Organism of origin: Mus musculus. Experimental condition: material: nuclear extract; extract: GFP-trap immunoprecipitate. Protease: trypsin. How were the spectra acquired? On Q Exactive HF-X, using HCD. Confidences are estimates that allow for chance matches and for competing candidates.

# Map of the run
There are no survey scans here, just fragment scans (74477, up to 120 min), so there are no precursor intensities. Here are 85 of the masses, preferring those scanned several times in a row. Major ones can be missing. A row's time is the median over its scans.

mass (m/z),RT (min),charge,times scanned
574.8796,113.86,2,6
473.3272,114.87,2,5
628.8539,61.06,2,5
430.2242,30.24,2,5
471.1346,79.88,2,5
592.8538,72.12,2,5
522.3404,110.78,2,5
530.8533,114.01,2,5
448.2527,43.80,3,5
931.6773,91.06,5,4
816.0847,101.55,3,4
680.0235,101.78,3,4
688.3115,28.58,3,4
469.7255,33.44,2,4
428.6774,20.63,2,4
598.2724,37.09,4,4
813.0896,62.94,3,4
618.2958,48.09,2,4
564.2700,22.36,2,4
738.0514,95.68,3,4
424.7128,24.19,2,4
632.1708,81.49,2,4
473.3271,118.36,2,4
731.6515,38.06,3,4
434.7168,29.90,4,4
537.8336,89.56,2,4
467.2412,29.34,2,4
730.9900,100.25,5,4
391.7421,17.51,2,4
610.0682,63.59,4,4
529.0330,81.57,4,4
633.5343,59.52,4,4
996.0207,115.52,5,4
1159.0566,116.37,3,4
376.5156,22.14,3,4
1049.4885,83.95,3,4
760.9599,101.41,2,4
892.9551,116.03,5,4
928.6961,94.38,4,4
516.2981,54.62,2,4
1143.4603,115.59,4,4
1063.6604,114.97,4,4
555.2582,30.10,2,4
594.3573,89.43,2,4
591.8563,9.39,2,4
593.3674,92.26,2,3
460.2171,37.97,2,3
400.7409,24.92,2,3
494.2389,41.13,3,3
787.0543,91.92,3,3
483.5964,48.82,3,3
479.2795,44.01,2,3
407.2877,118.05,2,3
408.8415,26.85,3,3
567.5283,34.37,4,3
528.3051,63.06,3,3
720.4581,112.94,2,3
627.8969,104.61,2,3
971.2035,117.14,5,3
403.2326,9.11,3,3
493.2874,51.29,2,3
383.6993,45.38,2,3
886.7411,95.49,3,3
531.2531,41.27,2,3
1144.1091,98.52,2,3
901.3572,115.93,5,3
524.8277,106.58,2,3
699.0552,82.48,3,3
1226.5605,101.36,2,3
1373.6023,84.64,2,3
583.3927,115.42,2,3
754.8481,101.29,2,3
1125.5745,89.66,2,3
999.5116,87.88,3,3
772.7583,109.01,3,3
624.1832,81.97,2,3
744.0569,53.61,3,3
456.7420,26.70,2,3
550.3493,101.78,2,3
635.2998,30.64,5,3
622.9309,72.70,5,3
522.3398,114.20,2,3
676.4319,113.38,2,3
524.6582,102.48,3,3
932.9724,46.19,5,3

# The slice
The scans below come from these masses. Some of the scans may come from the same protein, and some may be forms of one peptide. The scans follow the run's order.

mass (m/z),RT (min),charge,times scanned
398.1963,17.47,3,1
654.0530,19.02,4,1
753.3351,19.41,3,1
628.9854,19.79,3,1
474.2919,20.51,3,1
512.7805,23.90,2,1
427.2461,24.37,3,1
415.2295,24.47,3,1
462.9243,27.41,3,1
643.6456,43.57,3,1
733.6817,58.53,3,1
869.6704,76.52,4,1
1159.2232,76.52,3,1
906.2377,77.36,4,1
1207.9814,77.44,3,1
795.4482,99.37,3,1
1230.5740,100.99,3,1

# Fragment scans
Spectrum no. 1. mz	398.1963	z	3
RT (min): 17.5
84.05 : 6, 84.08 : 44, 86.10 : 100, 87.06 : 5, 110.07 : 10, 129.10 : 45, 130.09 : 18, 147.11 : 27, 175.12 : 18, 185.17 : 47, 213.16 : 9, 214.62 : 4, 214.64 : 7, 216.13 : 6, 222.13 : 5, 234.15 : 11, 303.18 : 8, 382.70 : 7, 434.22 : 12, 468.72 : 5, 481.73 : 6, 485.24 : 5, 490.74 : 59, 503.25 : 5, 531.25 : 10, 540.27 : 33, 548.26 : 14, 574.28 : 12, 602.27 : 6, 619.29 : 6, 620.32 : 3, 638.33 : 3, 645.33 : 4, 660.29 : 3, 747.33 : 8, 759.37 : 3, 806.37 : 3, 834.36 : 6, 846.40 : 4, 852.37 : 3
Peptide matches:
* KGETSAANMQR (99%)
Fragment matches:
175.12 → y1+
303.18 → y2+
434.22 → y3+
548.26 → y4+
619.29 → y5+
503.25 → b5+
574.28 → b6+
645.33 → b7+
759.37 → b8+
602.27 → y5-NH3+
485.24 → b5-H2O+
84.05 → imm. E-H2O
84.08 → imm. K-NH3
87.06 → imm. N

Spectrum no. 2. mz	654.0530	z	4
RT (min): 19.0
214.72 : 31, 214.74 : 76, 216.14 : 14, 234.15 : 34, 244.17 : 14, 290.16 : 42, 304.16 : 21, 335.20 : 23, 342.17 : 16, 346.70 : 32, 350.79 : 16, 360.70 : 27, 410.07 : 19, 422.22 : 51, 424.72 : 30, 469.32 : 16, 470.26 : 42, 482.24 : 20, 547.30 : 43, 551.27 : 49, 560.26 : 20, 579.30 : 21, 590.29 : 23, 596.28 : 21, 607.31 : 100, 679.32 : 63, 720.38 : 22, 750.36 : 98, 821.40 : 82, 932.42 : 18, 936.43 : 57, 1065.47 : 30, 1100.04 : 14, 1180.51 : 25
Peptide matches:
* AAGRNHLQDNNKNDEDAAQESTSK (99%)
Fragment matches:
234.15 → y2+
335.20 → y3+
422.22 → y4+
551.27 → y5+
679.32 → y6+
750.36 → y7+
821.40 → y8+
936.43 → y9+
1065.47 → y10+
1180.51 → y11+
607.31 → b6+
304.16 → b6++
720.38 → b7+
360.70 → b7++
424.72 → b8++
482.24 → b9++
596.28 → b11++
932.42 → b17++
216.14 → y2-H2O+
590.29 → b6-NH3+

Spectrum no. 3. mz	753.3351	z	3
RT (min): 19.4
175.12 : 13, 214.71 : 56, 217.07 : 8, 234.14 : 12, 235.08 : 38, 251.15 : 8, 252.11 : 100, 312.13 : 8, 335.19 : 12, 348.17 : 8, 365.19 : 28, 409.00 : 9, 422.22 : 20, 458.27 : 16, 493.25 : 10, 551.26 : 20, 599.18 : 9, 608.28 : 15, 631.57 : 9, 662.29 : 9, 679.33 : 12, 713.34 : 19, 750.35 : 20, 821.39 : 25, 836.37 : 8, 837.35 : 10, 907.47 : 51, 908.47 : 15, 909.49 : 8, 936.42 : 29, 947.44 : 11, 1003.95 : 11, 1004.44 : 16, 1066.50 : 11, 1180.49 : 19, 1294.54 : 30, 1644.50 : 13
Against scan 2, this peptide measures about 355.20 Da lighter. Shared peaks include that scan's y2+, y3+, y4+, y5+, y6+, y8+, y9+ and y11+. Shifted by that mass: scan 2's b6+ to 252.11 (b2+ here), b7+ to 365.19 (b3+ here).
Peptide matches:
* NHLQDNNKNDEDAAQESTSK (99%)
Fragment matches:
234.14 → y2+
335.19 → y3+
422.22 → y4+
551.26 → y5+
679.33 → y6+
821.39 → y8+
936.42 → y9+
1180.49 → y11+
1294.54 → y12+
1003.95 → y18++
252.11 → b2+
365.19 → b3+
493.25 → b4+
608.28 → b5+
836.37 → b7+
235.08 → b2-NH3+
348.17 → b3-NH3+
251.15 → int HL

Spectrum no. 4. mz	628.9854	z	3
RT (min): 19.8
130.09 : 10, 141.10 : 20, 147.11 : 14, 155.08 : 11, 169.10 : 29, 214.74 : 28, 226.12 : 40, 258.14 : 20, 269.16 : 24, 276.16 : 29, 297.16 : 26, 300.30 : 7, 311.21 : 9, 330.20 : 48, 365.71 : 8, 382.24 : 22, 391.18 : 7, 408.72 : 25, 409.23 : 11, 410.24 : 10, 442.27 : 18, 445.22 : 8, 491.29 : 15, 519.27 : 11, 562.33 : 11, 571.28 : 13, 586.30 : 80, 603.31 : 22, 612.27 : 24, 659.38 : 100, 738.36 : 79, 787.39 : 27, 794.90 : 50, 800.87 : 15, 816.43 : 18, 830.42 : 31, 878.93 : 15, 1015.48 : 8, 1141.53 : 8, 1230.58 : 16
Peptide matches:
* AGPALGEGERKANDKDEK (90%)
Fragment matches:
147.11 → y1+
276.16 → y2+
391.18 → y3+
519.27 → y4+
738.36 → y13++
794.90 → y14++
830.42 → y15++
586.30 → y16+++
226.12 → b3+
297.16 → b4+
410.24 → b5+
130.09 → y1-NH3+
258.14 → y2-H2O+
269.16 → a4+
382.24 → a5+

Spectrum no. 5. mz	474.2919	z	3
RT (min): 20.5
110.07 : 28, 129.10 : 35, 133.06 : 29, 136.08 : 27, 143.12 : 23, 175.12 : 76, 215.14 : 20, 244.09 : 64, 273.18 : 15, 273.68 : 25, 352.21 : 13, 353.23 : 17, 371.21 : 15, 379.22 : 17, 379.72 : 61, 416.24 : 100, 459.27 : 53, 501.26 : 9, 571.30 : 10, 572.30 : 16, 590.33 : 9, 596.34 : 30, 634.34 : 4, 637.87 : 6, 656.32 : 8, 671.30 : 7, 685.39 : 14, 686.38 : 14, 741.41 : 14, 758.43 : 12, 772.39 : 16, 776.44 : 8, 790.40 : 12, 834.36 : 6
Peptide matches: no reliable match

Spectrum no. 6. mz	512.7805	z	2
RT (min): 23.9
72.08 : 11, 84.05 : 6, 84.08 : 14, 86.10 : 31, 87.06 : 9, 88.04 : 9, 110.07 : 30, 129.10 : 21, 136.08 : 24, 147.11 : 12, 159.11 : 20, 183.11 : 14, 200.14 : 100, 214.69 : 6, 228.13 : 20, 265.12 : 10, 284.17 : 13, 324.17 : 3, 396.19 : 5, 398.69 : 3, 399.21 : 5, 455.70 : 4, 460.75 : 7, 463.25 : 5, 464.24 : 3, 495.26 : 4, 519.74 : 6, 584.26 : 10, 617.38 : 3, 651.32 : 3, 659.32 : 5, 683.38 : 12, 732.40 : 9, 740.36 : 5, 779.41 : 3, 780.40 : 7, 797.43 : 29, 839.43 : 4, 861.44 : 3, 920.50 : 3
Peptide matches:
* NINGITQHK (98%)
Fragment matches:
147.11 → y1+
284.17 → y2+
683.38 → y6+
797.43 → y7+
228.13 → b2+
129.10 → y1-H2O+
779.41 → y7-H2O+
780.40 → y7-NH3+
324.17 → b3-H2O+
495.26 → b5-NH3+
87.06 → a1+
200.14 → a2+
84.05 → imm. Q-NH3
84.08 → imm. K-NH3
86.10 → imm. L/I
110.07 → imm. H

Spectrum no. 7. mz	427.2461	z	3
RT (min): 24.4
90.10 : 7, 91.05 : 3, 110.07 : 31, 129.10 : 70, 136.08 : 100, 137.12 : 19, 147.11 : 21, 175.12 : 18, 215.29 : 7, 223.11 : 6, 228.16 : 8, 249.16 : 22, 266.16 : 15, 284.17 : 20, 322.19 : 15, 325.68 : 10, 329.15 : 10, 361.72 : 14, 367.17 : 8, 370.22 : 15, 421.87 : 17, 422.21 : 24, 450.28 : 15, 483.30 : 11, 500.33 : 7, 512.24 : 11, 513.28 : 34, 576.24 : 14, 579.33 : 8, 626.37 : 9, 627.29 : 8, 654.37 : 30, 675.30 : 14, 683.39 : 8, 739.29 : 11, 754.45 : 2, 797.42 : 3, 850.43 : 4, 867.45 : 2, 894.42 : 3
Relative to scan 6, this peptide measures about 255.17 Da heavier. Recurring here: that scan's y1+, y2+, y6+ and y7+. Shifted by that mass: that scan's b2+ to 483.30 (b4+ here).
Peptide matches:
* VRNINGITQHK (99%)
Fragment matches:
147.11 → y1+
284.17 → y2+
513.28 → y4+
626.37 → y5+
683.39 → y6+
797.42 → y7+
370.22 → b3+
483.30 → b4+
654.37 → b6+
129.10 → y1-H2O+
266.16 → y2-H2O+
579.33 → b5-H2O+
367.17 → int TQH
110.07 → imm. H

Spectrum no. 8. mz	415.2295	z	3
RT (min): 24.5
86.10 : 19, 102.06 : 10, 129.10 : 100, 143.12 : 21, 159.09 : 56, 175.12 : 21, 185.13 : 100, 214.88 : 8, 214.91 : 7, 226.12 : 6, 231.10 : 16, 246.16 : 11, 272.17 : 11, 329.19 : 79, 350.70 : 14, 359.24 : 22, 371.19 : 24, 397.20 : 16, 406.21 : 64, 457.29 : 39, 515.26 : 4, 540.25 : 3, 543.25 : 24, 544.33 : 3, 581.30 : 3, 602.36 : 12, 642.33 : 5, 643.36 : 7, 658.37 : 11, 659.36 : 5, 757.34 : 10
Peptide matches:
* ARGEEVDKLAR (99%)
Fragment matches:
175.12 → y1+
246.16 → y2+
359.24 → y3+
602.36 → y5+
543.25 → b5+
757.34 → b7+
515.26 → a5+
86.10 → imm. L/I
102.06 → imm. E

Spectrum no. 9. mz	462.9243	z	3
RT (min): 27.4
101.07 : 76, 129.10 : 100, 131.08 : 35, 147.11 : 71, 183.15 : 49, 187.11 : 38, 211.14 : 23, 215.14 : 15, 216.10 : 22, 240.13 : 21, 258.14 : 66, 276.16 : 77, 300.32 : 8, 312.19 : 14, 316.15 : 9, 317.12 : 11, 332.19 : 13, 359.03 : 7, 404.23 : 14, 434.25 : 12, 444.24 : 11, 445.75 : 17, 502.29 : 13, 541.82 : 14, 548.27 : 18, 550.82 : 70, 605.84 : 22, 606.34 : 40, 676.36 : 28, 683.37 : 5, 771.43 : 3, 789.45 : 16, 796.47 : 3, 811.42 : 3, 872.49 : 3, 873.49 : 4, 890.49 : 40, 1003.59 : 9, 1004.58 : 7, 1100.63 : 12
Peptide matches:
* ASQPLTLKENTGK (99%)
Fragment matches:
147.11 → y1+
548.27 → y5+
676.36 → y6+
789.45 → y7+
890.49 → y8+
445.75 → y8++
502.29 → y9++
1100.63 → y10+
550.82 → y10++
129.10 → y1-H2O+
187.11 → y2-NH3+
771.43 → y7-H2O+
872.49 → y8-H2O+
541.82 → y10-H2O++
605.84 → y11-H2O++
606.34 → y11-NH3++
131.08 → a2+
183.15 → int PL-CO
211.14 → int PL
215.14 → int LT
216.10 → int SQ
240.13 → int KE-H2O
258.14 → int KE
312.19 → int PLT
101.07 → imm. Q

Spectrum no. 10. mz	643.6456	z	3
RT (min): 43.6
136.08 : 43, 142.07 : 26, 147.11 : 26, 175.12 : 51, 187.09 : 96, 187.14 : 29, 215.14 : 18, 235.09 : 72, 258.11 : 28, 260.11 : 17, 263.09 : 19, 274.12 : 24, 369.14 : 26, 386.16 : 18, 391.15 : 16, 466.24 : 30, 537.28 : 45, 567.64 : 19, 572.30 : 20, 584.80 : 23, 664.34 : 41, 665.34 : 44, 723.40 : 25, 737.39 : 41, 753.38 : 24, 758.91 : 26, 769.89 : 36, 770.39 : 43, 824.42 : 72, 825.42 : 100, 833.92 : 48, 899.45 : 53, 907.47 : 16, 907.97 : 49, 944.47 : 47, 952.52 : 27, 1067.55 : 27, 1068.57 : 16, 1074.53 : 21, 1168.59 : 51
Peptide matches:
* MMQEQITDKSSLAYQR (99%)
Fragment matches:
175.12 → y1+
466.24 → y3+
537.28 → y4+
737.39 → y6+
824.42 → y7+
952.52 → y8+
1067.55 → y9+
1168.59 → y10+
584.80 → y10++
769.89 → y13++
833.92 → y14++
899.45 → y15++
263.09 → b2+
391.15 → b3+
825.42 → y14-NH3++
235.09 → a2+
187.14 → int IT-CO
215.14 → int IT
258.11 → int QE
260.11 → int MQ
386.16 → int QEQ
136.08 → imm. Y
770.39 → y13++ 13C

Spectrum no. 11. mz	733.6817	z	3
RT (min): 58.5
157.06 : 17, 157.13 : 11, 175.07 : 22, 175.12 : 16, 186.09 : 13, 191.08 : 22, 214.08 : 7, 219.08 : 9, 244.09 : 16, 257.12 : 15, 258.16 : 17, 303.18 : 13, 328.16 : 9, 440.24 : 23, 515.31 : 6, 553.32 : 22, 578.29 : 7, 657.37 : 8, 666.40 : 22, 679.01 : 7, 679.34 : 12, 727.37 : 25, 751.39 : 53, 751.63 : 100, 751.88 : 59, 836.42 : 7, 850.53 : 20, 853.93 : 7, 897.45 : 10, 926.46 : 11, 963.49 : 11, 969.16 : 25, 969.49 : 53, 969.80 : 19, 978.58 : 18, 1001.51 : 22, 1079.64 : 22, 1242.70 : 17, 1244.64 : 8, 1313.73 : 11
Peptide matches:
* SSSSGSDDYAYTQALLLHQR (99%)
Fragment matches:
175.12 → y1+
303.18 → y2+
440.24 → y3+
553.32 → y4+
666.40 → y5+
850.53 → y7+
978.58 → y8+
1079.64 → y9+
1242.70 → y10+
1313.73 → y11+
657.37 → y11++
853.93 → y14++
897.45 → y15++
175.07 → b2+
157.06 → b2-H2O+
244.09 → b3-H2O+

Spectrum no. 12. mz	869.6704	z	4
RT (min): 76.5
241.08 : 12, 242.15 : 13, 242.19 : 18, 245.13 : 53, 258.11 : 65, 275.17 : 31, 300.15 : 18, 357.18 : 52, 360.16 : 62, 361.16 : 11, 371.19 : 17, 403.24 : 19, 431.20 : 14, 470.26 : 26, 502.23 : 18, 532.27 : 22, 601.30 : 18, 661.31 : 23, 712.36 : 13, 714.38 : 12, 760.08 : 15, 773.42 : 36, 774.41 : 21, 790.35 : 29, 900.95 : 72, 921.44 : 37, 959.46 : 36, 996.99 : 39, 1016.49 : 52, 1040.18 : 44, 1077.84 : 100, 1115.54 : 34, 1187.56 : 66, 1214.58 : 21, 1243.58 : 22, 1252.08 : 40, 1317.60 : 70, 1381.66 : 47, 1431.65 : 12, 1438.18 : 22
Peptide matches:
* MLDAAVIKMEGGTENDLRILEQEEEEEQAGK (99%)
Fragment matches:
275.17 → y3+
403.24 → y4+
532.27 → y5+
661.31 → y6+
790.35 → y7+
900.95 → y15++
1187.56 → y21++
1252.08 → y22++
1317.60 → y23++
1381.66 → y24++
921.44 → y24+++
1438.18 → y25++
1077.84 → y29+++
1115.54 → y30+++
245.13 → b2+
360.16 → b3+
431.20 → b4+
502.23 → b5+
601.30 → b6+
714.38 → b7+
1243.58 → y22-NH3++
242.15 → int AAV
242.19 → int IK
258.11 → int EQ
300.15 → int LDA
357.18 → int DAAV
371.19 → int LEQ

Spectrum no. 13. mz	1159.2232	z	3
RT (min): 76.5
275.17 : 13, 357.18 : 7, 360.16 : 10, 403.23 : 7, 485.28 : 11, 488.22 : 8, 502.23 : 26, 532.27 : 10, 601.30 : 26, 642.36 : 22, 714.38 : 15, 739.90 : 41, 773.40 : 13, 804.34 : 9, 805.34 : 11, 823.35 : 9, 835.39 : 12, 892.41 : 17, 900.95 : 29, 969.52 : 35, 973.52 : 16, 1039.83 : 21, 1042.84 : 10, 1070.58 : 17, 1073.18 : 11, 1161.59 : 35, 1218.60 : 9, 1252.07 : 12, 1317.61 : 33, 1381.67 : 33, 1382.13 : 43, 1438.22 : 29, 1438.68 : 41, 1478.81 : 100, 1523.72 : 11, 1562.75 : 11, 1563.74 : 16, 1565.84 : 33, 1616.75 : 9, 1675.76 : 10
Same neutral mass as scan 12, in a different charge state and at about the same time. The peaks in common include scan 12's b5+, b6+, b7+, y3+, y4+, y5+, y15++ and y22++.
Peptide matches:
* MLDAAVIKMEGGTENDLRILEQEEEEEQAGK (90%)
Fragment matches:
275.17 → y3+
403.23 → y4+
532.27 → y5+
900.95 → y15++
1252.07 → y22++
360.16 → b3+
502.23 → b5+
601.30 → b6+
714.38 → b7+
973.52 → b9+
1675.76 → b16+
357.18 → int DAAV
Looks chimeric with: ESSYSSLSPPTLTPVMPVNAGGK [z=2] - y7+ 642.36, y8+ 773.40, y10+ 969.52, y15+ 1478.81, y16+ 1565.84

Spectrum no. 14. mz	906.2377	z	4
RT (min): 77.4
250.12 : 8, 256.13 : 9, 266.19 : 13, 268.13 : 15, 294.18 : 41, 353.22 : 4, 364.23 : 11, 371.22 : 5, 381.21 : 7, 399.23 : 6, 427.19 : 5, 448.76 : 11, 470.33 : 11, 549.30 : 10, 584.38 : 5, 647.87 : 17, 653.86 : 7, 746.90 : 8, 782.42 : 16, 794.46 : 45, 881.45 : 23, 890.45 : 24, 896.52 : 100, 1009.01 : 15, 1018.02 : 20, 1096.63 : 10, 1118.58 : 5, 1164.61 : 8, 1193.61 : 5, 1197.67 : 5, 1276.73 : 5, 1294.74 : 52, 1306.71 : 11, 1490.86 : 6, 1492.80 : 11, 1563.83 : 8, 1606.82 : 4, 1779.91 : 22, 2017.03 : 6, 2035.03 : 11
Peptide matches:
* LIHTLDDRTQLWASEPGTPPVPTSLPSQNPILK (90%)
Fragment matches:
470.33 → y4+
584.38 → y5+
896.52 → y8+
448.76 → y8++
1096.63 → y10+
1197.67 → y11+
1294.74 → y12+
647.87 → y12++
1490.86 → y14+
794.46 → y15++
364.23 → b3+
1306.71 → b11+
653.86 → b11++
1492.80 → b12+
746.90 → b12++
1563.83 → b13+
782.42 → b13++
1779.91 → b15+
890.45 → b15++
2035.03 → b18+
1018.02 → b18++
1164.61 → b21++
1276.73 → y12-H2O+
881.45 → b15-H2O++
2017.03 → b18-H2O+
1009.01 → b18-H2O++
256.13 → int PGT
294.18 → int PPV
399.23 → int PTSL
427.19 → int PSQN
549.30 → int PGTPPV

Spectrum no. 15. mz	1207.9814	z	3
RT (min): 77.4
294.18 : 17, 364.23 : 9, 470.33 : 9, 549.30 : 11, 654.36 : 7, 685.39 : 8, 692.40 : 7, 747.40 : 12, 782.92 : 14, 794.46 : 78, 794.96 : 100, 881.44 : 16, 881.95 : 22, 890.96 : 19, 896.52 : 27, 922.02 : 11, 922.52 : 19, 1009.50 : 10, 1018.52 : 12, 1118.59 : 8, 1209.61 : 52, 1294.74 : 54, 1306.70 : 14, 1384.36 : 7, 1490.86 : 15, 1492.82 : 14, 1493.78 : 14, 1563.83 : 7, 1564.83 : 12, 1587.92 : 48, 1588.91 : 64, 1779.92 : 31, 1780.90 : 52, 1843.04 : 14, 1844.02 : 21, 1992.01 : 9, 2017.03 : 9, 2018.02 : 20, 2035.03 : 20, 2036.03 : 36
The same neutral mass as scan 14, at another charge and at about the same time. Shared peaks include scan 14's b13+, b15+, b18+, y4+, y8+, y12+, y14+ and y15++.
Peptide matches:
* LIHTLDDRTQLWASEPGTPPVPTSLPSQNPILK (90%)
Fragment matches:
470.33 → y4+
896.52 → y8+
1294.74 → y12+
1490.86 → y14+
1587.92 → y15+
794.46 → y15++
1843.04 → y18+
922.02 → y18++
364.23 → b3+
1306.70 → b11+
1563.83 → b13+
1779.92 → b15+
2035.03 → b18+
881.44 → b15-H2O++
881.95 → b15-NH3++
2017.03 → b18-H2O+
2018.02 → b18-NH3+
1009.50 → b18-NH3++
294.18 → int PPV
549.30 → int PGTPPV
794.96 → y15++ 13C
922.52 → y18++ 13C
1564.83 → b13+ 13C
1588.91 → y15+ 13C
2036.03 → b18+ 13C

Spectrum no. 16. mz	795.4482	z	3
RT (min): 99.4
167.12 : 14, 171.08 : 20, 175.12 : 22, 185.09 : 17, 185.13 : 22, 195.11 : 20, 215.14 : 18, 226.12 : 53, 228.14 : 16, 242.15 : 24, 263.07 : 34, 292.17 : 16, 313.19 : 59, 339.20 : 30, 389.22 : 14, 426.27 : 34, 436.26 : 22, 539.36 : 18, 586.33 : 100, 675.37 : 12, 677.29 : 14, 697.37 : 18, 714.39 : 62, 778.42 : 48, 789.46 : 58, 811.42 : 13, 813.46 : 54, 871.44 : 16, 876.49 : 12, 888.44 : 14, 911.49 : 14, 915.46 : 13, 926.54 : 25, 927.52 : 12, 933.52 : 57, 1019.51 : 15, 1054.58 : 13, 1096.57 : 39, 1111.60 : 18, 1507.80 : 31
Peptide matches:
* ALQILPQIPSNLYGSPGSIFIR (90%)
Fragment matches:
175.12 → y1+
789.46 → y7+
876.49 → y8+
933.52 → y9+
1096.57 → y10+
1507.80 → y14+
185.13 → b2+
313.19 → b3+
426.27 → b4+
539.36 → b5+
697.37 → y13-NH3++
167.12 → b2-H2O+
339.20 → int LPQ
436.26 → int PQIP

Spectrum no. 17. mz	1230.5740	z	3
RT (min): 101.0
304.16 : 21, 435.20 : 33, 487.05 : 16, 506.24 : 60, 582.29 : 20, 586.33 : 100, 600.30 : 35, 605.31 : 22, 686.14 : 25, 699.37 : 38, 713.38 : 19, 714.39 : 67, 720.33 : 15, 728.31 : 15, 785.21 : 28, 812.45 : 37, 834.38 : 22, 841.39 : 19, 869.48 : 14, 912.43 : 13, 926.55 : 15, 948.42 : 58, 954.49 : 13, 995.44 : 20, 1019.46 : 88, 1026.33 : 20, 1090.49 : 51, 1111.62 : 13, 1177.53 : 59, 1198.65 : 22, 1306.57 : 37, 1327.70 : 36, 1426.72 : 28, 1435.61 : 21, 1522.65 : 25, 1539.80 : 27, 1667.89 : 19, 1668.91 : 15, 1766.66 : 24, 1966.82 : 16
Peptide matches:
* VSGGLDAVLGPSDEELLASLDESEESAANNDVAMER (99%)
Fragment matches:
304.16 → y2+
435.20 → y3+
506.24 → y4+
605.31 → y5+
720.33 → y6+
834.38 → y7+
948.42 → y8+
1019.46 → y9+
1090.49 → y10+
1177.53 → y11+
1306.57 → y12+
1435.61 → y13+
1522.65 → y14+
1966.82 → y18+
600.30 → b7+
699.37 → b8+
812.45 → b9+
869.48 → b10+
582.29 → b7-H2O+

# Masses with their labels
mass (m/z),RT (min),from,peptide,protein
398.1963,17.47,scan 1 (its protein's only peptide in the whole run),KGETSAANMQR,Lig1 (rests on one peptide)
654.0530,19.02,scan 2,AAGRNHLQDNNKNDEDAAQESTSK,Zranb3
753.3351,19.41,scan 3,NHLQDNNKNDEDAAQESTSK,Zranb3
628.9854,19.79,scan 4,AGPALGEGERKANDKDEK,Srrt
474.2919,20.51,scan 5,not assigned,-
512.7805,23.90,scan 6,NINGITQHK,Srrt
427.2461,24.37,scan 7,VRNINGITQHK,Srrt
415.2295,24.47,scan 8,ARGEEVDKLAR,Cwc22
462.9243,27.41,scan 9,ASQPLTLKENTGK,Rmi1
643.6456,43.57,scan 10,MMQEQITDKSSLAYQR,Cwc22
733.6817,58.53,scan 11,SSSSGSDDYAYTQALLLHQR,Tab3
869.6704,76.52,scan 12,MLDAAVIKMEGGTENDLRILEQEEEEEQAGK,Srrt
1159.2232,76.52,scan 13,MLDAAVIKMEGGTENDLRILEQEEEEEQAGK,Srrt
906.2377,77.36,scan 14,LIHTLDDRTQLWASEPGTPPVPTSLPSQNPILK,Srrt
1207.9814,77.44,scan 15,LIHTLDDRTQLWASEPGTPPVPTSLPSQNPILK,Srrt
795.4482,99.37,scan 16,ALQILPQIPSNLYGSPGSIFIR,Tab3
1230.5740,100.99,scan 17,VSGGLDAVLGPSDEELLASLDESEESAANNDVAMER,Rmi1

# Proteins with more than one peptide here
- Scans 2 and 3: 2 peptides of DNA annealing helicase and endonuclease ZRANB3 (Zranb3, Q6NZP1). These scans cover residues 647-670 of its 1069 residues.
- Scans 4, 6, 7, 12, 13, 14 and 15: 5 peptides of Serrate RNA effector molecule homolog (Srrt, Q99MR6). These scans cover residues 249-279, 291-308, 503-513 and 526-558 of its 875 residues.
- Scans 8 and 10: 2 peptides of Pre-mRNA-splicing factor CWC22 homolog (Cwc22, Q8C5N3). These scans cover residues 139-154 and 730-740 of its 908 residues.
- Scans 9 and 17: 2 peptides of RecQ-mediated genome instability protein 1 (Rmi1, Q9D4G9). These scans cover residues 232-267 and 336-348 of its 616 residues.
- Scans 11 and 16: 2 peptides of TGF-beta-activated kinase 1 and MAP3K7-binding protein 3 (Tab3, Q571K4). These scans cover residues 212-233 and 508-527 of its 716 residues.